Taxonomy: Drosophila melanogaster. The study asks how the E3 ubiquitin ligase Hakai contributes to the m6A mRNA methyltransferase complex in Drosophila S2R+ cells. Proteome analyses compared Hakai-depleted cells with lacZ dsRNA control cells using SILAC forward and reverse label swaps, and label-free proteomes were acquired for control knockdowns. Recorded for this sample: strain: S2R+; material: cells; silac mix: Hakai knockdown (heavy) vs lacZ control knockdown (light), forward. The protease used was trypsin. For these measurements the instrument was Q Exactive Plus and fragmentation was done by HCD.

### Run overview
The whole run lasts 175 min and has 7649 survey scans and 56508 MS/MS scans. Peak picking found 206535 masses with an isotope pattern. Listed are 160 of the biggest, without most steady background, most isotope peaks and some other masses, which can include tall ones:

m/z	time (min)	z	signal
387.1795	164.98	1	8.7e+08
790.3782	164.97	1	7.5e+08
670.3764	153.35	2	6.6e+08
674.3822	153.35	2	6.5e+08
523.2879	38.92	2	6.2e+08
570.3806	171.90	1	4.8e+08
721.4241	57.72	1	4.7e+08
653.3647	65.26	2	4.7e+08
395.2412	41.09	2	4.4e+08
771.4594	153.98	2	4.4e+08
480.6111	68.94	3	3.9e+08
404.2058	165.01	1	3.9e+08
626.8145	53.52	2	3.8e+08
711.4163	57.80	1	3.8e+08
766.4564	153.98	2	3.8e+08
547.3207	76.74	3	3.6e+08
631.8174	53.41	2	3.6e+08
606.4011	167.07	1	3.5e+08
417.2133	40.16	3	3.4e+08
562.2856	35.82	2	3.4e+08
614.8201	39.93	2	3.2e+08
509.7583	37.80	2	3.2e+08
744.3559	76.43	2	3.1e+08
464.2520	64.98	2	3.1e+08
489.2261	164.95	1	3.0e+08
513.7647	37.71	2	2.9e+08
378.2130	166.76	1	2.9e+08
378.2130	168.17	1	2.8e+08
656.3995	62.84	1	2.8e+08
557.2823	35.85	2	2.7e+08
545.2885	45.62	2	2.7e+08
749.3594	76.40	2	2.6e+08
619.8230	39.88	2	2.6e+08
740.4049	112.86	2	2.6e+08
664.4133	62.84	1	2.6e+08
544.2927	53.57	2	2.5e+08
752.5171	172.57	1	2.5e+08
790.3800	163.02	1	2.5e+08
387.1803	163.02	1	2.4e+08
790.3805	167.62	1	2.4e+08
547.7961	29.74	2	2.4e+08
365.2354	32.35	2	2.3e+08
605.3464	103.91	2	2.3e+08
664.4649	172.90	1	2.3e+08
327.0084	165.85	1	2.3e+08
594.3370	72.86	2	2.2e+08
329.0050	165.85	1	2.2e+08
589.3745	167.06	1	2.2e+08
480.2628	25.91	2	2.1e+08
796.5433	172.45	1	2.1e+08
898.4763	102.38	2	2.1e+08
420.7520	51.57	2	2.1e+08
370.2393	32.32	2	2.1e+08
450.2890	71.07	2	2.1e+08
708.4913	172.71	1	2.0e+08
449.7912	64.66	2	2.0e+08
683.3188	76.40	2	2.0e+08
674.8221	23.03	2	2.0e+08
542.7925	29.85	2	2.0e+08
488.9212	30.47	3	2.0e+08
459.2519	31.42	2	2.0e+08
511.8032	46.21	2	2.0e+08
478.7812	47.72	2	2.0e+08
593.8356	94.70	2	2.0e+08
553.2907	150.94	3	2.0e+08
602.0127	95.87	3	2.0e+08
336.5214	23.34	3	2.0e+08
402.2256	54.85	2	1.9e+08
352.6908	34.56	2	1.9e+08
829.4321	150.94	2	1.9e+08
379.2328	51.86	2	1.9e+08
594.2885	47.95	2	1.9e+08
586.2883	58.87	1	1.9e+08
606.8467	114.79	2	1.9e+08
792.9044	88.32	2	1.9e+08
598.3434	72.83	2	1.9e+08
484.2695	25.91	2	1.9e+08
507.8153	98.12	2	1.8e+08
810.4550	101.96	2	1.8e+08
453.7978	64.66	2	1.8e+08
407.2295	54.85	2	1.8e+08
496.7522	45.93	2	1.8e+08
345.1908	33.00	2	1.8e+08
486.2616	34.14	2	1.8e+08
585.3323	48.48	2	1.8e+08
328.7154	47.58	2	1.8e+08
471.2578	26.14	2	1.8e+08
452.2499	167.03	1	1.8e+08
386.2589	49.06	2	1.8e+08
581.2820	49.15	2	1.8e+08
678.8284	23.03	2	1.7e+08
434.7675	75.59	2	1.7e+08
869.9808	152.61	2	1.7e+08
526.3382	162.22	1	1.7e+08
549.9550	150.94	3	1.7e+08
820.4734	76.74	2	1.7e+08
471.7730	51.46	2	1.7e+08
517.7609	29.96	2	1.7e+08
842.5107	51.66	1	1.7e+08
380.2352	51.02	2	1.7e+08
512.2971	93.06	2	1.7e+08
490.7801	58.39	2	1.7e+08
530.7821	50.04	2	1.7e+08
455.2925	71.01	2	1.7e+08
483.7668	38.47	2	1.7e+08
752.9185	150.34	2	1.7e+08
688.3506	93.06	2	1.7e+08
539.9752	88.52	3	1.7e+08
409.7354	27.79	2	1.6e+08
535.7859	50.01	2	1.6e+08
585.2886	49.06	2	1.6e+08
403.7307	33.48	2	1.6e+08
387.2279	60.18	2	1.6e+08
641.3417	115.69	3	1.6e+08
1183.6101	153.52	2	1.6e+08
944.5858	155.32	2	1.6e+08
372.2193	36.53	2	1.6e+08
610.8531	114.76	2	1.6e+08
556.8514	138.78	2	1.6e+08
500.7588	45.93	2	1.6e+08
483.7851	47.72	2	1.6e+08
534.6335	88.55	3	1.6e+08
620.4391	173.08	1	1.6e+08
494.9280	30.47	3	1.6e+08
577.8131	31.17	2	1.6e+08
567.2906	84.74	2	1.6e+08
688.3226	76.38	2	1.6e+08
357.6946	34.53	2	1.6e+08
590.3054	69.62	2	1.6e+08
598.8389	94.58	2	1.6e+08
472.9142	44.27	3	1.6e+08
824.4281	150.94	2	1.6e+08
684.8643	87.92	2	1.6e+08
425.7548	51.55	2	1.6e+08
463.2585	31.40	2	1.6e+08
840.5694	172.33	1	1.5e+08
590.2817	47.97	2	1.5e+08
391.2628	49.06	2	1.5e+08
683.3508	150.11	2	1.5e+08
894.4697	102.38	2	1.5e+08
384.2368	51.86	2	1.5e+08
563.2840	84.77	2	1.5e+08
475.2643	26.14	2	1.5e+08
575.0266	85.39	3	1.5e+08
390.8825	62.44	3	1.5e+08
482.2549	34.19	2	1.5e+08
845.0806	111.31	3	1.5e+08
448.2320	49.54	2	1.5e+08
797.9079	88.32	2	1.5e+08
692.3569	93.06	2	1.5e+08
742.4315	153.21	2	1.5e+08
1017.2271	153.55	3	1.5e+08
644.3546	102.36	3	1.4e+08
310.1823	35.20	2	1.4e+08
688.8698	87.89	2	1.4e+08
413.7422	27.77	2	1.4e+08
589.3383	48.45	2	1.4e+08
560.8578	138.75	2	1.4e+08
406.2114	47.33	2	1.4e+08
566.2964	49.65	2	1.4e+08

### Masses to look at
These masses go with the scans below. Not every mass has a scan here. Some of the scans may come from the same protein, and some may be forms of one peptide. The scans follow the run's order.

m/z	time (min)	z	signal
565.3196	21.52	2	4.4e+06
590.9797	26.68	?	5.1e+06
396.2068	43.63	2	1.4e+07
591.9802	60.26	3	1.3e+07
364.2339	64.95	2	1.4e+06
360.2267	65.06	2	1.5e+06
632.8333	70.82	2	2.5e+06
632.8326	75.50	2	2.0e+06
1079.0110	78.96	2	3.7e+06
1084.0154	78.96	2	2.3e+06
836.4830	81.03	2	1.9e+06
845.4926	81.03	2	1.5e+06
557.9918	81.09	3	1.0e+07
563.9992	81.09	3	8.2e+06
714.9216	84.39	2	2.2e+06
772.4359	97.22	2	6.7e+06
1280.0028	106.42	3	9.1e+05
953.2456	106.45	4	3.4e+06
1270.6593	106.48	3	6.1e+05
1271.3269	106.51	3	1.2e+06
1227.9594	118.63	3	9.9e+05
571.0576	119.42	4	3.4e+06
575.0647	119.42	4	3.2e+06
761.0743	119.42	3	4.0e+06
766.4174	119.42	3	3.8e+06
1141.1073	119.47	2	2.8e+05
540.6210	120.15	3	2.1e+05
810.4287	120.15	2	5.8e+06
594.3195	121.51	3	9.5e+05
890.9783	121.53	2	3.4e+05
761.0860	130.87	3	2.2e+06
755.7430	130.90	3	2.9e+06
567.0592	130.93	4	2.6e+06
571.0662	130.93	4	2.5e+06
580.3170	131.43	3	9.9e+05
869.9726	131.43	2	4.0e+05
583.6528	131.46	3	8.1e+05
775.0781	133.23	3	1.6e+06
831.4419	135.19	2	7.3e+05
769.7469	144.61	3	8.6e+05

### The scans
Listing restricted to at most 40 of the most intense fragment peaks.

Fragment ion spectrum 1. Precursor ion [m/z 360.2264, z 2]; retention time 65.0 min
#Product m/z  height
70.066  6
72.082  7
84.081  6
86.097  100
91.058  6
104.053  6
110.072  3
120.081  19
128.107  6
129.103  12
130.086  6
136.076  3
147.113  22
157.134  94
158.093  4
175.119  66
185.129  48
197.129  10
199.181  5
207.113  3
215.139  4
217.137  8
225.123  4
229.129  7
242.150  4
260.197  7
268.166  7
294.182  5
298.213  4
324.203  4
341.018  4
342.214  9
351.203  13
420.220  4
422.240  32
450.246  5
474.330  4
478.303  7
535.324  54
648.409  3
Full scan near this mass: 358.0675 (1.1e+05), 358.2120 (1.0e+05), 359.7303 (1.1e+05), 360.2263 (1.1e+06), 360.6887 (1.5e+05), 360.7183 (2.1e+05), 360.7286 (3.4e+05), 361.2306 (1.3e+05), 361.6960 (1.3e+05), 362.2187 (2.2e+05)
Potential peptides: {"ALLAGFK": "80%", "ALIAGFK": "20%"}
Leucine and isoleucine cannot be told apart here.
Matched peaks (top candidate):
147.113  y1
294.182  y2
351.203  y3
422.240  y4
535.324  y5
268.166  y5^2
648.409  y6
185.129  b2
298.213  b3
129.103  y1-H2O
130.086  y1-NH3
157.134  a2
242.150  int LAG
84.081  Imm-K-NH3
86.097  Imm-L/I
120.081  Imm-F

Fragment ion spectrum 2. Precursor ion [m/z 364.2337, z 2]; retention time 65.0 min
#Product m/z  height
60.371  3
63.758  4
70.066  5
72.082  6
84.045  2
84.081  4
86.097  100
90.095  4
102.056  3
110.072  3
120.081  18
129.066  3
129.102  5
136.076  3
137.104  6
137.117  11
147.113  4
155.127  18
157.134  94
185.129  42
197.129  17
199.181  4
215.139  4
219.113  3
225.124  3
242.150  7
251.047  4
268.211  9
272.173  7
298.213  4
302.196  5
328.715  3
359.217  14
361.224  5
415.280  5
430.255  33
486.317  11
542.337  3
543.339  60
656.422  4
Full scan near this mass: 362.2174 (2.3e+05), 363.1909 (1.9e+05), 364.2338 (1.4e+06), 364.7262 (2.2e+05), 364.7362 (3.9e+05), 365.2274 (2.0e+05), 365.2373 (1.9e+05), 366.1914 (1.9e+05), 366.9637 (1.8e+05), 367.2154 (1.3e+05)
Potential peptides: {"ALLAGFK[Label:13C(6)15N(2)]": "80%", "ALIAGFK[Label:13C(6)15N(2)]": "15%"}
Leucine and isoleucine cannot be told apart here.
Matched peaks (top candidate):
155.127  y1
302.196  y2
359.217  y3
430.255  y4
543.339  y5
272.173  y5^2
656.422  y6
328.715  y6^2
185.129  b2
298.213  b3
137.117  y1-H2O
157.134  a2
129.066  int AG
242.150  int LAG
86.097  Imm-L/I
120.081  Imm-F

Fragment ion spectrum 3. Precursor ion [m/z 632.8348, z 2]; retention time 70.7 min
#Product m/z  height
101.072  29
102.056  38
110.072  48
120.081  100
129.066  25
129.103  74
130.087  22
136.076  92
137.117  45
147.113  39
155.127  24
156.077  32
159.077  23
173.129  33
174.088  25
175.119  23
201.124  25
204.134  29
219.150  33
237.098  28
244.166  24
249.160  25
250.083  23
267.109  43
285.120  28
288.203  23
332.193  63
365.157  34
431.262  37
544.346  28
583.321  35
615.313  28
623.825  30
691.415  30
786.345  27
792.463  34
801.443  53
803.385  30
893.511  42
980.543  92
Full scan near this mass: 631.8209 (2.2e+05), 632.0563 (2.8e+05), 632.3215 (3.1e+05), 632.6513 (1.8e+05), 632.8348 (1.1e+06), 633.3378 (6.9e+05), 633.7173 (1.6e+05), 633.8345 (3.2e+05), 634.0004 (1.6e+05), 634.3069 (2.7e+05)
Potential peptides: {"[Acetyl]-NQSTTFIVGAGK": "90%"}
Matched peaks:
147.113  y1
204.134  y2
332.193  y4
431.262  y5
544.346  y6
691.415  y7
792.463  y8
893.511  y9
980.543  y10
285.120  b2
129.103  y1-H2O
130.087  y1-NH3
267.109  b2-H2O
129.066  a1
623.825  prec-H2O^2
101.072  Imm-Q
120.081  Imm-F

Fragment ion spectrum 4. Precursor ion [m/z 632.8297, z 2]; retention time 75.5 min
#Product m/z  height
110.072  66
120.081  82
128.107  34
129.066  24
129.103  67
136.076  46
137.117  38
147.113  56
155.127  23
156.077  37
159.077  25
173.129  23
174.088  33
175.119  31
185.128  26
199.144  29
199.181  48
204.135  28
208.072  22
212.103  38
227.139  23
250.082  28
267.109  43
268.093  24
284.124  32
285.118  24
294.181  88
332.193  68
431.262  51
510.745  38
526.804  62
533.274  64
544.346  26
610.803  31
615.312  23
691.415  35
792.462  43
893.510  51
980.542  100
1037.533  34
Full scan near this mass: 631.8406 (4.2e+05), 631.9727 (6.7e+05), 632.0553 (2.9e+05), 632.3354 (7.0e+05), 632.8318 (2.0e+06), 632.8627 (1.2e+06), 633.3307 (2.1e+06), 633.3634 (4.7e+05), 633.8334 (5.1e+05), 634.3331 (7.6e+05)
Same precursor as scan 3, but 5 min later. Recurring here: scan 3's y2, y4, y5, y6, y7, y8, y9 and y10.
Potential peptides: {"[Acetyl]-NQSTTFIVGAGK": "80%", "anything else": "20%"}
Matched peaks:
147.113  y1
204.135  y2
332.193  y4
431.262  y5
544.346  y6
691.415  y7
792.462  y8
893.510  y9
980.542  y10
285.118  b2
129.103  y1-H2O
267.109  b2-H2O
268.093  b2-NH3
129.066  a1
120.081  Imm-F

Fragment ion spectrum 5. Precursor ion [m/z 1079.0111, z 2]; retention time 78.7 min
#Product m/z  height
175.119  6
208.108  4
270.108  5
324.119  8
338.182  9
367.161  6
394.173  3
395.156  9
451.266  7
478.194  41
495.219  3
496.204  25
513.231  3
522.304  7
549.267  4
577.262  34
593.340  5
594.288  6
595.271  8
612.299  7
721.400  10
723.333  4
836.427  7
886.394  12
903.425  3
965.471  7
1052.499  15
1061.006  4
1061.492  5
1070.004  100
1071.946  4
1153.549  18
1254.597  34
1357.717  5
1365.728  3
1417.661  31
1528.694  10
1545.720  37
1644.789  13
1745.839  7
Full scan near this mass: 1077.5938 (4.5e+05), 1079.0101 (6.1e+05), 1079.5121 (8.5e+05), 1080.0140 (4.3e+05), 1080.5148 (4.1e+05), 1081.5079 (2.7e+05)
Potential peptides: {"QPDATVQYTTSEDQAALYR": "99%"}
Matched peaks:
175.119  y1
338.182  y2
451.266  y3
522.304  y4
593.340  y5
721.400  y6
836.427  y7
965.471  y8
1052.499  y9
1153.549  y10
1254.597  y11
1417.661  y12
1545.720  y13
1644.789  y14
1745.839  y15
513.231  b5
612.299  b6
903.425  b8
1528.694  y13-NH3
208.108  b2-H2O
324.119  b3-NH3
394.173  b4-H2O
395.156  b4-NH3
495.219  b5-H2O
496.204  b5-NH3
594.288  b6-H2O
595.271  b6-NH3
723.333  b7-NH3
886.394  b8-NH3
1070.004  prec-H2O^2

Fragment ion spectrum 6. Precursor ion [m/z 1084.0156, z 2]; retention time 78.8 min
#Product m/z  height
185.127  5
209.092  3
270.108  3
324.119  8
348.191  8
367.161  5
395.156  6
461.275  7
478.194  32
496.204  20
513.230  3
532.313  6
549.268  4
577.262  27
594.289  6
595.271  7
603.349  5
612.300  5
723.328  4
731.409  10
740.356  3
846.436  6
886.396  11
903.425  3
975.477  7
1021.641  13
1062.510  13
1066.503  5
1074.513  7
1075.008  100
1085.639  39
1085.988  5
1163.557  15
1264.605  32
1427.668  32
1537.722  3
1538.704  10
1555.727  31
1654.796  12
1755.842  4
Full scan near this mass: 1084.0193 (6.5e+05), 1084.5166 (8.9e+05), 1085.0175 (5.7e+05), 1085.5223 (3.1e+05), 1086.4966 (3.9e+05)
Compared with scan 5, the neutral mass is about 10.01 Da heavier. The peaks in common include that scan's b5, b6 and b8. Shifted by that mass: that scan's y1 to 185.127, y2 to 348.191, y3 to 461.275, y4 to 532.313, y5 to 603.349.
Potential peptides: {"QPDATVQYTTSEDQAALYR[Label:13C(6)15N(4)]": "99%"}
Matched peaks:
185.127  y1
348.191  y2
461.275  y3
532.313  y4
603.349  y5
731.409  y6
846.436  y7
975.477  y8
1062.510  y9
1163.557  y10
1264.605  y11
1427.668  y12
1555.727  y13
1654.796  y14
1755.842  y15
513.230  b5
612.300  b6
740.356  b7
903.425  b8
1537.722  y13-H2O
1538.704  y13-NH3
209.092  b2-NH3
324.119  b3-NH3
395.156  b4-NH3
496.204  b5-NH3
594.289  b6-H2O
595.271  b6-NH3
723.328  b7-NH3
886.396  b8-NH3
1075.008  prec-H2O^2

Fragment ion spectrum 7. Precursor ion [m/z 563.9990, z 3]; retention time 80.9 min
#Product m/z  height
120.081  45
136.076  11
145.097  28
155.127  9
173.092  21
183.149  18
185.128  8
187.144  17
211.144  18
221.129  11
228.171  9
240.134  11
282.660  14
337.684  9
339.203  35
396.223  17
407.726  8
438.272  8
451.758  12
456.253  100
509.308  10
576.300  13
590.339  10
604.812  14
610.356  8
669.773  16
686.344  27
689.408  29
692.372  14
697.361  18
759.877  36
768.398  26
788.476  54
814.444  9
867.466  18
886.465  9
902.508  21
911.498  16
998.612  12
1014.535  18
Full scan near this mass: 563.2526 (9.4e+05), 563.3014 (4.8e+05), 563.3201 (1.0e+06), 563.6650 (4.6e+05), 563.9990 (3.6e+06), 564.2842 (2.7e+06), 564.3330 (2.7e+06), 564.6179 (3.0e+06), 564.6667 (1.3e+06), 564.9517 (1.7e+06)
Potential peptides: {"K[Label:13C(6)15N(2)]DPIAGVVPLQPAPNR[Label:13C(6)15N(4)]": "90%"}
Matched peaks:
185.128  y1
396.223  y3
282.660  y5^2
692.372  y6
902.508  y8
451.758  y8^2
590.339  b6
689.408  b7
788.476  b8
998.612  b10
339.203  int PLQ
438.272  int VPLQ

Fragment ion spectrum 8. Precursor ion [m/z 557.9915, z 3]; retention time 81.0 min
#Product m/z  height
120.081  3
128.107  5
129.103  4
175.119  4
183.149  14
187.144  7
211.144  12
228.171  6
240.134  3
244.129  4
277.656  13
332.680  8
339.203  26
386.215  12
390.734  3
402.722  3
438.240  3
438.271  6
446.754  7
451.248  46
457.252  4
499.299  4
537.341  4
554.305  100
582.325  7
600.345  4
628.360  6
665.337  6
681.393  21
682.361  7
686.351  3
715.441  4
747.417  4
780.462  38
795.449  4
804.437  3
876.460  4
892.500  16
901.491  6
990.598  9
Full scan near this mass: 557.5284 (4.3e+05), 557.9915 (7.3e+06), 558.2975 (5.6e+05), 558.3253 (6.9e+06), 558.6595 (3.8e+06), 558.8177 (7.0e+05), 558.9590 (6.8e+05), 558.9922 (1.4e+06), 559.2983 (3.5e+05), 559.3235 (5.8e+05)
Potential peptides: {"KDPIAGVVPLQPAPNR": "99%"}
Matched peaks:
175.119  y1
386.215  y3
457.252  y4
554.305  y5
277.656  y5^2
682.361  y6
795.449  y7
892.500  y8
446.754  y8^2
244.129  b2
582.325  b6
681.393  b7
780.462  b8
390.734  b8^2
990.598  b10
665.337  y6-NH3
438.240  y8-NH3^2
183.149  int PI-CO
211.144  int PI
339.203  int PLQ
438.271  int VPLQ
537.341  int PIAGVV

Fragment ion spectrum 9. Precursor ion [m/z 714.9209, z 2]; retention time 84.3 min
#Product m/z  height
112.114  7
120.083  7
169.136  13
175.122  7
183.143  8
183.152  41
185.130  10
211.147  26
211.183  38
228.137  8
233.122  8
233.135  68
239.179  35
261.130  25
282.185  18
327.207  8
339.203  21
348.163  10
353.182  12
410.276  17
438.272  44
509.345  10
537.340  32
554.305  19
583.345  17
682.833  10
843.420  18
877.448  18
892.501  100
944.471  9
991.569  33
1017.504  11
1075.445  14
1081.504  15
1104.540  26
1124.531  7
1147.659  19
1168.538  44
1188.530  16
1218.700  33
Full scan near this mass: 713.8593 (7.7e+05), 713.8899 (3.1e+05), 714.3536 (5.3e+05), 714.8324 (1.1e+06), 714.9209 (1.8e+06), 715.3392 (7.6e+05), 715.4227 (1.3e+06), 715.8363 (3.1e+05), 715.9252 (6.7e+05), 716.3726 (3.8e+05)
Compared with scan 8, this peptide measures about 243.13 Da lighter. Shared peaks include scan 8's y1, y5 and y8. Moved by the same mass: scan 8's b6 to 339.203 (b4 here), b7 to 438.272 (b5 here), b8 to 537.340 (b6 here).
Potential peptides: {"PIAGVVPLQPAPNR": "99%"}
Matched peaks:
175.122  y1
554.305  y5
892.501  y8
991.569  y9
1147.659  y11
1218.700  y12
211.147  b2
282.185  b3
339.203  b4
438.272  b5
537.340  b6
183.152  a2
410.276  a5
509.345  a6
185.130  int IA

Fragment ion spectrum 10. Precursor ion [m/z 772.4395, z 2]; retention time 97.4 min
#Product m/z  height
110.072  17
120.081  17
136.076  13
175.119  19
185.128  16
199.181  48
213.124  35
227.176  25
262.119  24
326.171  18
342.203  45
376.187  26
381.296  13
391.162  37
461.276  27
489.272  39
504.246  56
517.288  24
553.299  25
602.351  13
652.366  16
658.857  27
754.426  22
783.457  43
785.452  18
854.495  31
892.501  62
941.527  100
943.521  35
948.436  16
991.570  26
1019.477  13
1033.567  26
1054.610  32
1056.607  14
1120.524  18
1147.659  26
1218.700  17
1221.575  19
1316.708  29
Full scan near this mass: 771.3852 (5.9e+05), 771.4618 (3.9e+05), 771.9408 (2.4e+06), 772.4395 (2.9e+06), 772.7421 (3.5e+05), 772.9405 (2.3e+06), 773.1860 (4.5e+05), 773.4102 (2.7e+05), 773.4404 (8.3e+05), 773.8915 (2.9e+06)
Relative to scan 9, this peptide measures about 115.04 Da heavier. Shared peaks include that scan's y1, y8, y9, y11 and y12. Moved by the same mass: that scan's b5 to 553.299 (b6 here), b6 to 652.366 (b7 here).
Potential peptides: {"DPIAGVVPLQPAPNR": "90%"}
Matched peaks:
175.119  y1
892.501  y8
991.570  y9
1147.659  y11
1218.700  y12
326.171  b3
553.299  b6
652.366  b7

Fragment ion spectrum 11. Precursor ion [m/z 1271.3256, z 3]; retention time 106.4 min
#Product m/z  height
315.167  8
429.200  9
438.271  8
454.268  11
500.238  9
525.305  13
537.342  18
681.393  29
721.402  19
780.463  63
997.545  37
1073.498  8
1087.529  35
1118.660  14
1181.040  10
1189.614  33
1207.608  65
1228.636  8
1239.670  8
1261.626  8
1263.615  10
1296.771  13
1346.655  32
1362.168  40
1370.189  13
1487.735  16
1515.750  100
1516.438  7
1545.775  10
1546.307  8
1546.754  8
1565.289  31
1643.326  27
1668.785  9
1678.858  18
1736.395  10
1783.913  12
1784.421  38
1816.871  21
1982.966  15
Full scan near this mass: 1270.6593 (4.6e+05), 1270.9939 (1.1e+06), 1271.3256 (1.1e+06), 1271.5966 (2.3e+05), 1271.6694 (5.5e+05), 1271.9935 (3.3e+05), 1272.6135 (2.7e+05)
Potential peptides: {"KDPIAGVVPLQPAPNRQPDATVQYTTSEDQAALYR picked at isotope +2": "60%", "anything else": "40%"}
Matched peaks:
721.402  y6
1816.871  y16
1346.655  y24^2
1515.750  y27^2
1565.289  y28^2
1643.326  y30^2
1678.858  y31^2
1783.913  y33^2
1189.614  y33^3
454.268  b4
525.305  b5
681.393  b7
780.463  b8
1118.660  b11
997.545  b19^2
438.271  int VPLQ
537.342  int PIAGVV
1784.421  y33^2 iso1

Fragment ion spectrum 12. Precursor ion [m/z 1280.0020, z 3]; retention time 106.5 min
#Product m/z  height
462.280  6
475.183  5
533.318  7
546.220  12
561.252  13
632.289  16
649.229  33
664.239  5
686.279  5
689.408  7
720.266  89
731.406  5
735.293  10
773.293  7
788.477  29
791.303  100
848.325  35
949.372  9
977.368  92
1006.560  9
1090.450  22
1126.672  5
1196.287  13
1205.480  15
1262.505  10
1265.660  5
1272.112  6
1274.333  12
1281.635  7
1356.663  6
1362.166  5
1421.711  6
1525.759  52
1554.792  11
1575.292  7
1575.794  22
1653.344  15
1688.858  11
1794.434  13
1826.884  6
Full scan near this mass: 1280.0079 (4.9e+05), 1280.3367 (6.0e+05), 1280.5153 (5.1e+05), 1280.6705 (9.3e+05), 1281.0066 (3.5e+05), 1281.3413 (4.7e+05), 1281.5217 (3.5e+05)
Relative to scan 7, this peptide measures about 2148.01 Da heavier. Recurring here: scan 7's b7 and b8. Moved by the same mass, divided by the ion's charge: scan 7's y5^2 to 1356.663 (y24^2 here), y8^2 to 1525.759 (y27^2 here).
Potential peptides: {"K[Label:13C(6)15N(2)]DPIAGVVPLQPAPNR[Label:13C(6)15N(4)]QPDATVQYTTSEDQAALYR[Label:13C(6)15N(4)]": "60%", "anything else": "40%"}
Matched peaks:
731.406  y6
1826.884  y16
1356.663  y24^2
1525.759  y27^2
1575.292  y28^2
1653.344  y30^2
1688.858  y31^2
1196.287  y33^3
462.280  b4
533.318  b5
689.408  b7
788.477  b8
1126.672  b11
1006.560  b19^2
1274.333  prec-NH3^3
1575.794  y28^2 iso1

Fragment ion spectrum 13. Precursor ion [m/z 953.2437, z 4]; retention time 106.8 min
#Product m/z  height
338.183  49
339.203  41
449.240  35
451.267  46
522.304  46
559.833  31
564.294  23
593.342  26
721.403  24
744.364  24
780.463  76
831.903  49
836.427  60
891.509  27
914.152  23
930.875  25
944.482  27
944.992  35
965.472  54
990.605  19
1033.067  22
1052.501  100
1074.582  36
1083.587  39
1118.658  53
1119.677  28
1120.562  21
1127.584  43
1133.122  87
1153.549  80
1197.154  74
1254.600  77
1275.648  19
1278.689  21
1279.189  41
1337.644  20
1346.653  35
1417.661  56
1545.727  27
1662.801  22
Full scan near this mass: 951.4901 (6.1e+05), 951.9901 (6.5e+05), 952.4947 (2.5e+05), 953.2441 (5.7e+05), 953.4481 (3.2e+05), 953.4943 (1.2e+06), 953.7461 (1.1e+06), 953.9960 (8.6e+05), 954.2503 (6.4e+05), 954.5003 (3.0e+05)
Compared with scan 5, the neutral mass is about 1652.94 Da heavier. Recurring here: scan 5's y6, y7, y8, y9, y10, y11, y12 and y13.
Potential peptides: {"KDPIAGVVPLQPAPNRQPDATVQYTTSEDQAALYR": "99%"}
Matched peaks:
338.183  y2
451.267  y3
522.304  y4
593.342  y5
721.403  y6
836.427  y7
965.472  y8
1052.501  y9
1153.549  y10
1254.600  y11
1417.661  y12
1545.727  y13
1346.653  y24^2
780.463  b8
990.605  b10
1118.658  b11
559.833  b11^2
891.509  b17^2
1033.067  b20^2
1083.587  b21^2
1133.122  b22^2
1197.154  b23^2
1278.689  b24^2
1120.562  b32^3
1337.644  y24-H2O^2
1074.582  b21-H2O^2
339.203  int PLQ
1279.189  b24^2 iso1

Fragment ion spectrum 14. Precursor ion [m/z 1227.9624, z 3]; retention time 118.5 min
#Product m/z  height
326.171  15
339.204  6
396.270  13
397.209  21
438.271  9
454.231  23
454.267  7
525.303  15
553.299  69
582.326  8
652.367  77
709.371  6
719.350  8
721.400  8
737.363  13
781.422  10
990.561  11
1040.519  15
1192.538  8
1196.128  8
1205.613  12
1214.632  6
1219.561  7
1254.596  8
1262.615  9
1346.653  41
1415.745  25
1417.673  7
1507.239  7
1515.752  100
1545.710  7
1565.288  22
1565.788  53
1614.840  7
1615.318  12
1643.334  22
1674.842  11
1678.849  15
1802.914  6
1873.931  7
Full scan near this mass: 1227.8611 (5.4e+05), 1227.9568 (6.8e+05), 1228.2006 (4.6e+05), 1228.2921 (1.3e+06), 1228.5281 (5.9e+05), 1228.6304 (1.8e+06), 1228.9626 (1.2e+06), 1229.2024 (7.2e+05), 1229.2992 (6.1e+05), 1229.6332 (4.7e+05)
Against scan 13, the neutral mass is about 128.08 Da lighter. Recurring here: that scan's y6, y11, y12, y13 and y24^2. Moved by the same mass, divided by the ion's charge: scan 13's b8 to 652.367 (b7 here), b11 to 990.561 (b10 here), b24^2 to 1214.632 (b23^2 here).
Potential peptides: {"DPIAGVVPLQPAPNRQPDATVQYTTSEDQAALYR": "90%"}
Matched peaks:
721.400  y6
1254.596  y11
1417.673  y12
1545.710  y13
1262.615  y22^2
1346.653  y24^2
1515.752  y27^2
1565.288  y28^2
1643.334  y30^2
1678.849  y31^2
326.171  b3
397.209  b4
454.231  b5
553.299  b6
652.367  b7
990.561  b10
1214.632  b23^2
1507.239  y27-NH3^2
525.303  a6
339.204  int PLQ
438.271  int VPLQ
1565.788  y28^2 iso1

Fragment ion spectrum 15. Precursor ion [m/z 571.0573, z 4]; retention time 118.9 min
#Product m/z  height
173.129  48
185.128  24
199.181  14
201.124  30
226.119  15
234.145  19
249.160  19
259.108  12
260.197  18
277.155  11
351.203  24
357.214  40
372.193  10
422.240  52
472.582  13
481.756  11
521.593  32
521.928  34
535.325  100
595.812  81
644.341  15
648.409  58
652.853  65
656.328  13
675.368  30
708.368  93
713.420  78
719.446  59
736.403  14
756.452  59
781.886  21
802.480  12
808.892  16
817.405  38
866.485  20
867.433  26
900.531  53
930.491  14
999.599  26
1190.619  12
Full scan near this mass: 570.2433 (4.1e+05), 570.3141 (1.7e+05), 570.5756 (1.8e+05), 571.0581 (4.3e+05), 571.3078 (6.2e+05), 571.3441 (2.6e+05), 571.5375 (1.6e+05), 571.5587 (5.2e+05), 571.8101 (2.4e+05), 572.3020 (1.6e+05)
Potential peptides: {"LSGDKNPLHIDPQM[Oxidation]ALLAGFK": "99%"}
Matched peaks:
351.203  y3
422.240  y4
535.325  y5
648.409  y6
719.446  y7
866.485  y8
201.124  b2
481.756  b9^2
1190.619  b11
595.812  b11^2
644.341  b12^2
708.368  b13^2
472.582  b13^3
781.886  b14^2
521.593  b14^3
817.405  b15^2
930.491  b17^2
277.155  y2-NH3
802.480  y8-CH4SO
808.892  b15-NH3^2
173.129  a2
185.128  int AL
226.119  int PQ
521.928  b14^3 iso1

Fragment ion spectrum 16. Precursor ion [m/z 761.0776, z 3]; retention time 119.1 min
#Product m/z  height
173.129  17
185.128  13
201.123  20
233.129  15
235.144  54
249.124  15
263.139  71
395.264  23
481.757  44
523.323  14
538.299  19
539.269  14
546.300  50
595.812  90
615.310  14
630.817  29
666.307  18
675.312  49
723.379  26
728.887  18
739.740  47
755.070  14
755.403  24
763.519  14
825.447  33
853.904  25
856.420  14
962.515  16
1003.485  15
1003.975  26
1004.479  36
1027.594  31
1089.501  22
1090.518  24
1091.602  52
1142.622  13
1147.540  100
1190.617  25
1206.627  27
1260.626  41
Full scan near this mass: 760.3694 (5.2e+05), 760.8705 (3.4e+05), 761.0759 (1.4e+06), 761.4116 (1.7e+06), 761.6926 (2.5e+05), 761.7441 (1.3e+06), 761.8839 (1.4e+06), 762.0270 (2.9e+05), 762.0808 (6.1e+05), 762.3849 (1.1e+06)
The same neutral mass as scan 15, in a different charge state and at about the same time. Recurring here: scan 15's b2, b9^2, b11 and b11^2.
Potential peptides: {"LSGDKNPLHIDPQM[Oxidation]ALLAGFK": "90%"}
Matched peaks:
1091.602  y10
546.300  y10^2
1206.627  y11
728.887  y13^2
723.379  y20^3
201.123  b2
615.310  b6
825.447  b8
962.515  b9
481.757  b9^2
538.299  b10^2
1190.617  b11
595.812  b11^2
1027.594  y10-CH4SO
1142.622  y11-CH4SO
173.129  a2
739.740  prec-CH4SO^3
755.070  prec-H2O^3
755.403  prec-NH3^3

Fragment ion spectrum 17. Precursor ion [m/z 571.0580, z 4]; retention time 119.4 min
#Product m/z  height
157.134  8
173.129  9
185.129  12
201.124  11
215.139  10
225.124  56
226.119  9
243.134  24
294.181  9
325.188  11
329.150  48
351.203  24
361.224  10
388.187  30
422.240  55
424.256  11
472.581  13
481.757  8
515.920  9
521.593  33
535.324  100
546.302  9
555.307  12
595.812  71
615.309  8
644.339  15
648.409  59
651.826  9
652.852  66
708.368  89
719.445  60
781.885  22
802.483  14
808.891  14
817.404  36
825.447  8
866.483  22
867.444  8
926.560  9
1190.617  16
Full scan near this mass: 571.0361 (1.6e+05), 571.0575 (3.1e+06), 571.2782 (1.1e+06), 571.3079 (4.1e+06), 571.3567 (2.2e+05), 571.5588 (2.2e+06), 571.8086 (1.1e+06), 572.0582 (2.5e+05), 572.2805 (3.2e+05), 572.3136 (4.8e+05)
The same precursor as scan 15 and at about the same time. Recurring here: scan 15's b14^3, b15^2, y3, y4, y5, y6, y7 and y8.
Potential peptides: {"LSGDKNPLHIDPQM[Oxidation]ALLAGFK": "99%"}
Matched peaks:
294.181  y2
351.203  y3
422.240  y4
535.324  y5
648.409  y6
719.445  y7
866.483  y8
546.302  y10^2
201.124  b2
615.309  b6
825.447  b8
481.757  b9^2
1190.617  b11
595.812  b11^2
644.339  b12^2
708.368  b13^2
472.581  b13^3
781.885  b14^2
521.593  b14^3
817.404  b15^2
802.483  y8-CH4SO
808.891  b15-NH3^2
173.129  a2
157.134  int AL-CO
185.129  int AL
226.119  int PQ
325.188  int NPL

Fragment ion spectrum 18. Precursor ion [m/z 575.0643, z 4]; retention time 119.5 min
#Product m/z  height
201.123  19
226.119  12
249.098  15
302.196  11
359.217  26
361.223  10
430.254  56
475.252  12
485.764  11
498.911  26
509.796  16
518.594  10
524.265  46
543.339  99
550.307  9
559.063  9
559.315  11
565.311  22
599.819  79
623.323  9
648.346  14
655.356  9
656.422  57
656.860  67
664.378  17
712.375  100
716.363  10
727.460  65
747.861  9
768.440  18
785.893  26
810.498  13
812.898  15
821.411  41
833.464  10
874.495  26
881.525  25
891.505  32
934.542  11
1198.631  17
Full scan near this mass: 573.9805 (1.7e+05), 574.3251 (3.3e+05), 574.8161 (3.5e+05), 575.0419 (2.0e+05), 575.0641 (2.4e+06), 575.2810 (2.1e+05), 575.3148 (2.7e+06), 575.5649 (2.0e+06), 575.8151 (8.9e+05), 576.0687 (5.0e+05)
Potential peptides: {"LSGDK[Label:13C(6)15N(2)]NPLHIDPQM[Oxidation]ALLAGFK[Label:13C(6)15N(2)]": "99%"}
Matched peaks:
302.196  y2
359.217  y3
430.254  y4
543.339  y5
656.422  y6
727.460  y7
874.495  y8
550.307  y10^2
201.123  b2
623.323  b6
833.464  b8
485.764  b9^2
1198.631  b11
599.819  b11^2
648.346  b12^2
712.375  b13^2
475.252  b13^3
785.893  b14^2
524.265  b14^3
821.411  b15^2
810.498  y8-CH4SO
655.356  y12-H2O^2
812.898  b15-NH3^2
559.063  prec-CH4SO^4
226.119  int PQ
559.315  prec-CH4SO^4 iso1

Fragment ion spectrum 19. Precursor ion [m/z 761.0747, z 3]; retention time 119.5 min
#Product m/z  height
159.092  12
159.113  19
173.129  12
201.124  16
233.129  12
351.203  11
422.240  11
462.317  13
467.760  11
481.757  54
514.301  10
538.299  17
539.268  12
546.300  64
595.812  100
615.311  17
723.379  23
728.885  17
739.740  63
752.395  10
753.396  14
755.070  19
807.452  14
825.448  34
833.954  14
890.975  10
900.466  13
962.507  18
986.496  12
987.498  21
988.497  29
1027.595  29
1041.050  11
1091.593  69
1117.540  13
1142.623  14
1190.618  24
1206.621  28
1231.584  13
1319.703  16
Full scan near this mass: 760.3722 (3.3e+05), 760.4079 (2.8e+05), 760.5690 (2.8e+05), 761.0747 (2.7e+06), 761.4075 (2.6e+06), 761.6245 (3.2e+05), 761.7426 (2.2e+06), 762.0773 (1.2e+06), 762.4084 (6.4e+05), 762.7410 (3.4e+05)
The same neutral mass as scan 17, at another charge and at about the same time. Shared peaks include scan 17's b6, b8, b9^2, b11, b11^2, y3, y4 and y10^2.
Potential peptides: {"LSGDKNPLHIDPQM[Oxidation]ALLAGFK": "90%"}
Matched peaks:
351.203  y3
422.240  y4
1091.593  y10
546.300  y10^2
1206.621  y11
1319.703  y12
728.885  y13^2
833.954  y15^2
890.975  y16^2
1041.050  y19^2
723.379  y20^3
201.124  b2
615.311  b6
825.448  b8
962.507  b9
481.757  b9^2
538.299  b10^2
1190.618  b11
595.812  b11^2
1027.595  y10-CH4SO
514.301  y10-CH4SO^2
1142.623  y11-CH4SO
173.129  a2
739.740  prec-CH4SO^3
755.070  prec-H2O^3

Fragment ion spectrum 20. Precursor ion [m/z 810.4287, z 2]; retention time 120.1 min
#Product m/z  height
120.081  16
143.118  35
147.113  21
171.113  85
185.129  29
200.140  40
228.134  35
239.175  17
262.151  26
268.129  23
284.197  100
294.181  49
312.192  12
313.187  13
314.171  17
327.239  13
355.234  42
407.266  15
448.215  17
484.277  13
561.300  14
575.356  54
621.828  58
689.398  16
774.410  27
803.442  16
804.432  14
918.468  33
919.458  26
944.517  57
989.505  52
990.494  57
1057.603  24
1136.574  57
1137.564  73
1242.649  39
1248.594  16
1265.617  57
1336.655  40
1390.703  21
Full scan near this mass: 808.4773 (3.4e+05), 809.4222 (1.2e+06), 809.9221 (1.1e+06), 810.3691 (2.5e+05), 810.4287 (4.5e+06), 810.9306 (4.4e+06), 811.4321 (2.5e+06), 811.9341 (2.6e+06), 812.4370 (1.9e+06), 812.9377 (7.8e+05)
Potential peptides: {"AVLAQ[Deamidated]FADNNPALFK": "95%"}
Matched peaks:
147.113  y1
294.181  y2
407.266  y3
575.356  y5
689.398  y6
803.442  y7
918.468  y8
989.505  y9
1136.574  y10
1265.617  y11
1336.655  y12
171.113  b2
284.197  b3
355.234  b4
484.277  b5
1248.594  y11-NH3
143.118  a2
327.239  a4
185.129  int LA
314.171  int LAQ[Deamidated]
120.081  Imm-F

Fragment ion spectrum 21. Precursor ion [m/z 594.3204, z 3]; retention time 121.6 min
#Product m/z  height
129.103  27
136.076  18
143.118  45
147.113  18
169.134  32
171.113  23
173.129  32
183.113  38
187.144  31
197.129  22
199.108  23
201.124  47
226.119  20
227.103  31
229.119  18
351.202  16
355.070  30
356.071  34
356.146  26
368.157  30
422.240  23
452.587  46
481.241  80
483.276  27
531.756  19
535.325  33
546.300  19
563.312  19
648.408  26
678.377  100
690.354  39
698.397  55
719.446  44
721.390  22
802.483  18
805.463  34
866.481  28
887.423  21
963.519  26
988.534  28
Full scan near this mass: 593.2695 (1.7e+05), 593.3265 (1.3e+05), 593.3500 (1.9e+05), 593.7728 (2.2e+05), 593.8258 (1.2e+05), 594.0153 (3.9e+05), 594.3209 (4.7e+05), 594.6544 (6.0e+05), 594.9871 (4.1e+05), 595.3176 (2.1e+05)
Relative to scan 15, this peptide measures about 500.26 Da lighter. Shared peaks include that scan's y3, y4, y5, y6, y7 and y8. Shifted by that mass, divided by the ion's charge: scan 15's b11 to 690.354 (b6 here), b14^2 to 531.756 (b9^2 here).
Potential peptides: {"NPLHIDPQM[Oxidation]ALLAGFK": "99%"}
Matched peaks:
147.113  y1
351.202  y3
422.240  y4
535.325  y5
648.408  y6
719.446  y7
866.481  y8
546.300  y10^2
690.354  b6
531.756  b9^2
129.103  y1-H2O
802.483  y8-CH4SO

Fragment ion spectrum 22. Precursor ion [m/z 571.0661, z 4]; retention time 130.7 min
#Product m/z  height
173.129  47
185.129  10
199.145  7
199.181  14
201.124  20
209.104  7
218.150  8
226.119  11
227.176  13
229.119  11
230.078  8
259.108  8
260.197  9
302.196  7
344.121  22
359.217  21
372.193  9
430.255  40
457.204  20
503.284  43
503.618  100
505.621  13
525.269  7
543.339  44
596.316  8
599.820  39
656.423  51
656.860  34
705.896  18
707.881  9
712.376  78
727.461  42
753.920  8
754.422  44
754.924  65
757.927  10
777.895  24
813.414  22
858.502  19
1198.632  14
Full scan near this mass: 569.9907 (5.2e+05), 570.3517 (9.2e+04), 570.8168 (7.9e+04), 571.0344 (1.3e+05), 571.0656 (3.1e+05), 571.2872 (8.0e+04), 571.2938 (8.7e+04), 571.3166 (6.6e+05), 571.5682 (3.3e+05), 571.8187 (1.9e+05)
Against scan 18, the neutral mass is about 15.99 Da lighter. Recurring here: that scan's b11^2, b13^2, y2, y3, y4, y5, y6 and y7. Shifted by that mass, divided by the ion's charge: that scan's b14^2 to 777.895, b15^2 to 813.414, y8 to 858.502.
Potential peptides: {"LSGDK[Label:13C(6)15N(2)]NPLHIDPQMALLAGFK[Label:13C(6)15N(2)]": "90%"}
Matched peaks:
302.196  y2
359.217  y3
430.255  y4
543.339  y5
656.423  y6
727.461  y7
858.502  y8
201.124  b2
1198.632  b11
599.820  b11^2
712.376  b13^2
777.895  b14^2
813.414  b15^2
173.129  a2
185.129  int AL
199.181  int LL-CO
226.119  int PQ
227.176  int LL
229.119  int ID

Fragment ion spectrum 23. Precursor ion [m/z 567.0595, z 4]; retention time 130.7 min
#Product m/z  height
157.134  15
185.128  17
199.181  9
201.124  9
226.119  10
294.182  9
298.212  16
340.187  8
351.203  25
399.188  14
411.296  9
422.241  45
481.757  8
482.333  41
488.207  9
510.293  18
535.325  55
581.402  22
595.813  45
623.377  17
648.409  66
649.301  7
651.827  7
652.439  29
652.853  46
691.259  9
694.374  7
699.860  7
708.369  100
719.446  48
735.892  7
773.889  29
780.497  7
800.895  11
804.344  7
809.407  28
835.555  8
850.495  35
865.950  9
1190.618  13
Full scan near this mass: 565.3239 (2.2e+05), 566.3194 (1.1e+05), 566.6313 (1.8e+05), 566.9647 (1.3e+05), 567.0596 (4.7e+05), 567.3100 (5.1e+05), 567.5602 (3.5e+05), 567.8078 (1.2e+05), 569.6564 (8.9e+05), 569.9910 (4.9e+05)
Against scan 15, this peptide measures about 15.99 Da lighter. Shared peaks include that scan's b11, b11^2, b13^2, y3, y4, y5, y6 and y7. Moved by the same mass, divided by the ion's charge: scan 15's b14^2 to 773.889, b15^2 to 809.407, y8 to 850.495.
Potential peptides: {"LSGDKNPLHIDPQMALLAGFK": "98%"}
Matched peaks:
294.182  y2
351.203  y3
422.241  y4
535.325  y5
648.409  y6
719.446  y7
850.495  y8
201.124  b2
481.757  b9^2
1190.618  b11
595.813  b11^2
708.369  b13^2
773.889  b14^2
809.407  b15^2
865.950  b16^2
699.860  b13-NH3^2
800.895  b15-NH3^2
157.134  int AL-CO
185.128  int AL
226.119  int PQ
298.212  int ALL

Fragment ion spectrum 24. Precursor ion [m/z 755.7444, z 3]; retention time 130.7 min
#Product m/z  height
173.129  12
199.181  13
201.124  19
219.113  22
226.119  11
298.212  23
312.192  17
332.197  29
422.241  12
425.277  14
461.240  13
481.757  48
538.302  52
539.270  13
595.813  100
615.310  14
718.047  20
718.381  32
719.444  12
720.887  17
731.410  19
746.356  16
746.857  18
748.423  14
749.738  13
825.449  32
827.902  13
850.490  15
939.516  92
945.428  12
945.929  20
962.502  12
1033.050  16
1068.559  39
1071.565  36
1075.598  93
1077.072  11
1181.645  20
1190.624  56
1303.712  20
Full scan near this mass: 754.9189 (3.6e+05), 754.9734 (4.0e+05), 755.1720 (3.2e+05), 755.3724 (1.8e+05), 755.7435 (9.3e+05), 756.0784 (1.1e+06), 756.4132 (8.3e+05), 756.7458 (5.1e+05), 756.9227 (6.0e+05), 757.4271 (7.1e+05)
Same neutral mass as scan 23, at another charge and at about the same time. The peaks in common include that scan's b2, b9^2, b11, b11^2, y4, y7 and y8.
Potential peptides: {"LSGDKNPLHIDPQMALLAGFK": "90%"}
Matched peaks:
422.241  y4
719.444  y7
850.490  y8
1303.712  y12
720.887  y13^2
1033.050  y19^2
718.047  y20^3
201.124  b2
615.310  b6
825.449  b8
962.502  b9
481.757  b9^2
1075.598  b10
538.302  b10^2
1190.624  b11
595.813  b11^2
173.129  a2
749.738  prec-H2O^3
226.119  int PQ
298.212  int ALL
718.381  y20^3 iso1

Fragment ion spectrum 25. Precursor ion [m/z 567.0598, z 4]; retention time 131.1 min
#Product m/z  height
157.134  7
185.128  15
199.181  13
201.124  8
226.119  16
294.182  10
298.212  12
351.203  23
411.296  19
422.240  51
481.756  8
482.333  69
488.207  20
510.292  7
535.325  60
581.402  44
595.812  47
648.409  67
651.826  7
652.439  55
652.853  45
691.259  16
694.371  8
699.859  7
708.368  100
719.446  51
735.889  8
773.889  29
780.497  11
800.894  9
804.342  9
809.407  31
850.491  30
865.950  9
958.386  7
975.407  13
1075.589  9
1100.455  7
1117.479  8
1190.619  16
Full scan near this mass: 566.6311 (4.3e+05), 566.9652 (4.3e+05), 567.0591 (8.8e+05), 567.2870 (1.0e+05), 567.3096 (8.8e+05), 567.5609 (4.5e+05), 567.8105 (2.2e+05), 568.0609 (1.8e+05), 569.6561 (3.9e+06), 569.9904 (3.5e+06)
The same precursor as scan 23 and at about the same time. The peaks in common include scan 23's b16^2, y2, y3, y4, y5, y6, y7 and y8.
Potential peptides: {"LSGDKNPLHIDPQMALLAGFK": "99%"}
Matched peaks:
294.182  y2
351.203  y3
422.240  y4
535.325  y5
648.409  y6
719.446  y7
850.491  y8
201.124  b2
481.756  b9^2
1075.589  b10
1190.619  b11
595.812  b11^2
708.368  b13^2
773.889  b14^2
809.407  b15^2
865.950  b16^2
699.859  b13-NH3^2
800.894  b15-NH3^2
157.134  int AL-CO
185.128  int AL
226.119  int PQ
298.212  int ALL

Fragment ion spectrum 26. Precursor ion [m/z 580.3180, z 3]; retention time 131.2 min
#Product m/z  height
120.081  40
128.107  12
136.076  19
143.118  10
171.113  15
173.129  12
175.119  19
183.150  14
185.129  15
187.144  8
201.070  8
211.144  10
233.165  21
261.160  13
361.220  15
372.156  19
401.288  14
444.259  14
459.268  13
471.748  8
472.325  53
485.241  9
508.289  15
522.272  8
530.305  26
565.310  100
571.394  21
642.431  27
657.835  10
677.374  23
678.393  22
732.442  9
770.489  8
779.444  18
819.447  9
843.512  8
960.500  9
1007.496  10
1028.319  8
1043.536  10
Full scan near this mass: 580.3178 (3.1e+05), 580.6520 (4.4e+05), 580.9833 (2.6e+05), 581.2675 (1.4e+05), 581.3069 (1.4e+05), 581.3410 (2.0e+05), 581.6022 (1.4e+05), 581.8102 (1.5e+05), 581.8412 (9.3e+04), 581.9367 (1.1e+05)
Potential peptides: {"TPILHGLC[Nethylmaleimide]TLGFSVR": "99%"}
Matched peaks:
175.119  y1
361.220  y3
508.289  y4
565.310  y5
678.393  y6
779.444  y7
1007.496  y8
657.835  y11^2
819.447  y14^2
732.442  b7
960.500  b8
471.748  b8-H2O^2
1043.536  b9-H2O
522.272  b9-H2O^2
171.113  a2
183.150  int PI-CO
211.144  int PI
120.081  Imm-F

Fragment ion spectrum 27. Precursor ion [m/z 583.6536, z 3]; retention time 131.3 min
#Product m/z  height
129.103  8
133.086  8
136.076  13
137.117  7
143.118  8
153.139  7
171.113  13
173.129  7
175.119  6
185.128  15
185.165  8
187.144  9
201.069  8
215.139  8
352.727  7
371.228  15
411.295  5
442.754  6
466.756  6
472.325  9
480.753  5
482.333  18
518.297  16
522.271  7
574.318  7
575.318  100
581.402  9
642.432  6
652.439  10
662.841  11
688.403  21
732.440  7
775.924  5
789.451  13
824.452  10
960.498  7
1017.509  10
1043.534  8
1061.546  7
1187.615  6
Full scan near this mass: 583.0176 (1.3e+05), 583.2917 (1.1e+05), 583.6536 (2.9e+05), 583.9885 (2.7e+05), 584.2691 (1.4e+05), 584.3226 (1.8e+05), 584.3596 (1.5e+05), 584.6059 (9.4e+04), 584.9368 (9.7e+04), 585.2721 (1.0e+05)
Against scan 26, the neutral mass is about 10.01 Da heavier. Recurring here: that scan's b7 and b8. Shifted by that mass: that scan's y1 to 185.128, y3 to 371.228, y4 to 518.297, y5 to 575.318, y6 to 688.403.
Potential peptides: {"TPILHGLC[Nethylmaleimide]TLGFSVR[Label:13C(6)15N(4)]": "99%"}
Matched peaks:
185.128  y1
371.228  y3
518.297  y4
575.318  y5
688.403  y6
789.451  y7
1017.509  y8
1187.615  y10
662.841  y11^2
775.924  y13^2
824.452  y14^2
732.440  b7
960.498  b8
480.753  b8^2
1061.546  b9
1043.534  b9-H2O
522.271  b9-H2O^2
171.113  a2
187.144  int TL-CO
215.139  int TL

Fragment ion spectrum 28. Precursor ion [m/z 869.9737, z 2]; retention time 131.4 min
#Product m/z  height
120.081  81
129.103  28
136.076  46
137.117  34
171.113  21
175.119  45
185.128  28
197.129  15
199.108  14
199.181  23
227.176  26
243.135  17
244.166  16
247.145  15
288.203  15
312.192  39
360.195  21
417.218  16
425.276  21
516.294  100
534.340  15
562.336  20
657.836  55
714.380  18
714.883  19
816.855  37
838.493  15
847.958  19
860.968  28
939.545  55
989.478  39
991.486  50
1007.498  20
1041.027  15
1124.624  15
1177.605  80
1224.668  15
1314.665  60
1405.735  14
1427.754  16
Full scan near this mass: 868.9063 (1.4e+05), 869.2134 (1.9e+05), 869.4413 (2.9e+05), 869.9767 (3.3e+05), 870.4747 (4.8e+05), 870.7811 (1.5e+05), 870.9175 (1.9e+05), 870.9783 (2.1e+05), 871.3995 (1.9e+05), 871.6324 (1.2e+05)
Same neutral mass as scan 26, at another charge and at about the same time. Recurring here: that scan's y1, y8 and y11^2.
Potential peptides: {"TPILHGLC[Nethylmaleimide]TLGFSVR": "90%"}
Matched peaks:
175.119  y1
1007.498  y8
1177.605  y10
1314.665  y11
657.836  y11^2
1427.754  y12
714.380  y12^2
199.108  b2
312.192  b3
425.276  b4
562.336  b5
171.113  a2
534.340  a5
860.968  prec-H2O^2
199.181  int IL-CO
227.176  int IL
120.081  Imm-F
714.883  y12^2 iso1

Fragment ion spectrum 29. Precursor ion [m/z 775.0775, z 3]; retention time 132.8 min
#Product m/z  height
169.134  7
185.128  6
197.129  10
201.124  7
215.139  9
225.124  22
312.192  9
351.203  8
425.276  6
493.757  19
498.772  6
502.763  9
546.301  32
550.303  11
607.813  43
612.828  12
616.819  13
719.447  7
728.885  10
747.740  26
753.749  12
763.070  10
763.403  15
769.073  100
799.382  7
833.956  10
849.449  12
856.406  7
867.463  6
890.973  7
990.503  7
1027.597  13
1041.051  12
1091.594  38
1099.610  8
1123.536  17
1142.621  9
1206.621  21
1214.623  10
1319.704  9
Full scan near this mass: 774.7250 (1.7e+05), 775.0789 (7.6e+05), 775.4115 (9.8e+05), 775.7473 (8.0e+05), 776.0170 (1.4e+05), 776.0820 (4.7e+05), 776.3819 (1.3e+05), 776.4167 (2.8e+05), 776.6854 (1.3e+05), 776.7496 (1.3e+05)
Potential peptides: {"[Acetyl]-LSGDKNPLHIDPQM[Oxidation]ALLAGFK": "40%", "anything else": "60%"}
Matched peaks:
351.203  y3
719.447  y7
1091.594  y10
546.301  y10^2
1206.621  y11
1319.704  y12
728.885  y13^2
833.956  y15^2
890.973  y16^2
1041.051  y19^2
867.463  b8
502.763  b9^2
616.819  b11^2
1027.597  y10-CH4SO
1142.621  y11-CH4SO
225.124  b2-H2O
849.449  b8-H2O
493.757  b9-H2O^2
550.303  b10-H2O^2
1214.623  b11-H2O
607.813  b11-H2O^2
215.139  a2
753.749  prec-CH4SO^3
769.073  prec-H2O^3
185.128  int AL

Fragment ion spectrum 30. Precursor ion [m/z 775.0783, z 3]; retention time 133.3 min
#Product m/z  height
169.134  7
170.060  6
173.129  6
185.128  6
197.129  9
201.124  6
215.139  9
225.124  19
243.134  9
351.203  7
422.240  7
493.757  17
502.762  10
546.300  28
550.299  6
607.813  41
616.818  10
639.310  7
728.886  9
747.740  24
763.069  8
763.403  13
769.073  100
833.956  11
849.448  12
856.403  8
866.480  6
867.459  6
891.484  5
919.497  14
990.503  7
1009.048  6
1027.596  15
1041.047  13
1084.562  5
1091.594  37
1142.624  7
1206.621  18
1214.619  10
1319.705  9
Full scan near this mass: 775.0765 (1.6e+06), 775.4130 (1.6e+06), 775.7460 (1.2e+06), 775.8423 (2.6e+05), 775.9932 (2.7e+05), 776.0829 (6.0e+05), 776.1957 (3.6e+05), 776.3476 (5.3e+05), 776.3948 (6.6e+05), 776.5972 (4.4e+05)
Against scan 16, this peptide measures about 42.00 Da heavier. Shared peaks include scan 16's y10, y10^2, y11 and y13^2. Shifted by that mass, divided by the ion's charge: that scan's b8 to 867.459, b9^2 to 502.762, b11^2 to 616.818.
Potential peptides: {"[Acetyl]-LSGDKNPLHIDPQM[Oxidation]ALLAGFK": "90%"}
Matched peaks:
351.203  y3
422.240  y4
866.480  y8
1091.594  y10
546.300  y10^2
1206.621  y11
1319.705  y12
728.886  y13^2
833.956  y15^2
1041.047  y19^2
1084.562  y20^2
243.134  b2
867.459  b8
502.762  b9^2
616.818  b11^2
1027.596  y10-CH4SO
1142.624  y11-CH4SO
1009.048  y19-CH4SO^2
225.124  b2-H2O
639.310  b6-H2O
849.448  b8-H2O
493.757  b9-H2O^2
550.299  b10-H2O^2
1214.619  b11-H2O
607.813  b11-H2O^2
215.139  a2
769.073  prec-H2O^3
185.128  int AL

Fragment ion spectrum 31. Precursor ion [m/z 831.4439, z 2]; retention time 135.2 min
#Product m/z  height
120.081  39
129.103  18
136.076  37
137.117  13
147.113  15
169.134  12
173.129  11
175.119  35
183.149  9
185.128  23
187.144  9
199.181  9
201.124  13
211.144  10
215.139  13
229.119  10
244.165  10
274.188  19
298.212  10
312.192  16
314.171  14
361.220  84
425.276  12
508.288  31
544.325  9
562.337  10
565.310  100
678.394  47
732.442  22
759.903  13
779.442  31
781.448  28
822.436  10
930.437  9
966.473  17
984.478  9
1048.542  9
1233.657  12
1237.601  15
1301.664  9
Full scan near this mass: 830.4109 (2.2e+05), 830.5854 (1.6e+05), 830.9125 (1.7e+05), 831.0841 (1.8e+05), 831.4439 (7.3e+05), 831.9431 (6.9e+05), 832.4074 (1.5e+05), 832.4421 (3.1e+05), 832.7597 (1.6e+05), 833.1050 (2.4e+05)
Compared with scan 26, the neutral mass is about 77.06 Da lighter. Shared peaks include that scan's b7, y1, y3, y4, y5, y6 and y7. Shifted by that mass: that scan's y8 to 930.437.
Potential peptides: {"TPILHGLC[Trioxidation]TLGFSVR": "90%"}
Matched peaks:
175.119  y1
274.188  y2
361.220  y3
508.288  y4
565.310  y5
678.394  y6
779.442  y7
930.437  y8
1237.601  y11
312.192  b3
425.276  b4
562.337  b5
732.442  b7
984.478  b9
1301.664  b12
544.325  b5-H2O
966.473  b9-H2O
822.436  prec-H2O^2
183.149  int PI-CO
187.144  int TL-CO
211.144  int PI
215.139  int TL
120.081  Imm-F

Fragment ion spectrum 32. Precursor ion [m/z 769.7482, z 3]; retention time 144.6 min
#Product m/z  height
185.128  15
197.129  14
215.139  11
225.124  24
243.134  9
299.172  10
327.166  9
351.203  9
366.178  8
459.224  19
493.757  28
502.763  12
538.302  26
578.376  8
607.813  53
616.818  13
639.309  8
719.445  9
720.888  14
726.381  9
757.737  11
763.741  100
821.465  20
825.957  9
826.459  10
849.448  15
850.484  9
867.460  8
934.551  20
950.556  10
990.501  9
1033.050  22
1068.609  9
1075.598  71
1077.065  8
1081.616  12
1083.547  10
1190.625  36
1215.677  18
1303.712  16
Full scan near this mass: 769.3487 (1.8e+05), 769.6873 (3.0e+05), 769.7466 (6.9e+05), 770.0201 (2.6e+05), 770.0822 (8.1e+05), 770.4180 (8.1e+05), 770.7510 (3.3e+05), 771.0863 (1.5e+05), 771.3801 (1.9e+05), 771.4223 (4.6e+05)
Potential peptides: {"[Acetyl]-LSGDKNPLHIDPQMALLAGFK": "40%", "anything else": "60%"}
Matched peaks:
351.203  y3
719.445  y7
850.484  y8
1075.598  y10
538.302  y10^2
1190.625  y11
1303.712  y12
720.888  y13^2
825.957  y15^2
1033.050  y19^2
243.134  b2
867.460  b8
502.763  b9^2
616.818  b11^2
225.124  b2-H2O
639.309  b6-H2O
849.448  b8-H2O
493.757  b9-H2O^2
607.813  b11-H2O^2
215.139  a2
763.741  prec-H2O^3
185.128  int AL
366.178  int HID
826.459  y15^2 iso1

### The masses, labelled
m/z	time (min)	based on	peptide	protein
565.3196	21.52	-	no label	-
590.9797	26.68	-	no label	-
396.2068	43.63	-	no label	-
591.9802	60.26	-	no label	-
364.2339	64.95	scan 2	ALLAGFK[Label:13C(6)15N(2)] (I or L uncertain)	Mfe2
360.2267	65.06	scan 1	ALLAGFK (I or L uncertain)	Mfe2
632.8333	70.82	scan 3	[Acetyl]-NQSTTFIVGAGK	Mfe2
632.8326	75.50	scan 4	[Acetyl]-NQSTTFIVGAGK (uncertain)	Mfe2, if the peptide is right
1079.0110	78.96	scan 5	QPDATVQYTTSEDQAALYR	Mfe2
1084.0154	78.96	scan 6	QPDATVQYTTSEDQAALYR[Label:13C(6)15N(4)]	Mfe2
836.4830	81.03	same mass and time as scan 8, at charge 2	KDPIAGVVPLQPAPNR	Mfe2
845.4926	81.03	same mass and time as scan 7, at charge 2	K[Label:13C(6)15N(2)]DPIAGVVPLQPAPNR[Label:13C(6)15N(4)]	Mfe2
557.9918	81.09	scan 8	KDPIAGVVPLQPAPNR	Mfe2
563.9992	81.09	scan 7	K[Label:13C(6)15N(2)]DPIAGVVPLQPAPNR[Label:13C(6)15N(4)]	Mfe2
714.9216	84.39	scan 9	PIAGVVPLQPAPNR	Mfe2
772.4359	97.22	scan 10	DPIAGVVPLQPAPNR	Mfe2
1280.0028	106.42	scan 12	K[Label:13C(6)15N(2)]DPIAGVVPLQPAPNR[Label:13C(6)15N(4)]QPDATVQYTTSEDQAALYR[Label:13C(6)15N(4)] (uncertain)	Mfe2, if the peptide is right
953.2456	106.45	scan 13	KDPIAGVVPLQPAPNRQPDATVQYTTSEDQAALYR	Mfe2
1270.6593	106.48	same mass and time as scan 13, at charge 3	KDPIAGVVPLQPAPNRQPDATVQYTTSEDQAALYR	Mfe2
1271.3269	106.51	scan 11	KDPIAGVVPLQPAPNRQPDATVQYTTSEDQAALYR picked at isotope +2 (uncertain)	Mfe2, if the peptide is right
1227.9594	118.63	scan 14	DPIAGVVPLQPAPNRQPDATVQYTTSEDQAALYR	Mfe2
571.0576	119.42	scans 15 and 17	LSGDKNPLHIDPQM[Oxidation]ALLAGFK	Mfe2
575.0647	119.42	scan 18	LSGDK[Label:13C(6)15N(2)]NPLHIDPQM[Oxidation]ALLAGFK[Label:13C(6)15N(2)]	Mfe2
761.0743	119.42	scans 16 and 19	LSGDKNPLHIDPQM[Oxidation]ALLAGFK	Mfe2
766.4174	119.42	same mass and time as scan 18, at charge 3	LSGDK[Label:13C(6)15N(2)]NPLHIDPQM[Oxidation]ALLAGFK[Label:13C(6)15N(2)]	Mfe2
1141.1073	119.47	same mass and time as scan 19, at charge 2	LSGDKNPLHIDPQM[Oxidation]ALLAGFK	Mfe2
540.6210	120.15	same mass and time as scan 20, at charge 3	AVLAQ[Deamidated]FADNNPALFK	Mfe2
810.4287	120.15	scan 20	AVLAQ[Deamidated]FADNNPALFK	Mfe2
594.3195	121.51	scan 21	NPLHIDPQM[Oxidation]ALLAGFK	Mfe2
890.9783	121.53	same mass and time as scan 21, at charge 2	NPLHIDPQM[Oxidation]ALLAGFK	Mfe2
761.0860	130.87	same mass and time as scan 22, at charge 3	LSGDK[Label:13C(6)15N(2)]NPLHIDPQMALLAGFK[Label:13C(6)15N(2)]	Mfe2
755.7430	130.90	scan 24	LSGDKNPLHIDPQMALLAGFK	Mfe2
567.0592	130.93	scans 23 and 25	LSGDKNPLHIDPQMALLAGFK	Mfe2
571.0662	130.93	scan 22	LSGDK[Label:13C(6)15N(2)]NPLHIDPQMALLAGFK[Label:13C(6)15N(2)]	Mfe2
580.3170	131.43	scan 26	TPILHGLC[Nethylmaleimide]TLGFSVR	Mfe2
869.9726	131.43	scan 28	TPILHGLC[Nethylmaleimide]TLGFSVR	Mfe2
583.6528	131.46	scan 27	TPILHGLC[Nethylmaleimide]TLGFSVR[Label:13C(6)15N(4)]	Mfe2
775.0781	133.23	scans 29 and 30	[Acetyl]-LSGDKNPLHIDPQM[Oxidation]ALLAGFK	Mfe2
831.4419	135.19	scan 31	TPILHGLC[Trioxidation]TLGFSVR	Mfe2
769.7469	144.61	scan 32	[Acetyl]-LSGDKNPLHIDPQMALLAGFK (only a guess)	Mfe2, if the peptide is right

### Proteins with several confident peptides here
- Scans 1, 2, 3, 5, 6, 7, 8, 9, 10, 13, 14, 15, 16, 17, 18, 19, 20, 21, 22, 23, 24, 25, 26, 27, 28, 30 and 31: 12 peptides of Peroxisomal multifunctional enzyme type 2 (Mfe2, Q9VXJ0). These scans cover residues 442-453 and 458-543 of its 598 residues. Scans 4, 11, 12, 29 and 32 may belong here too.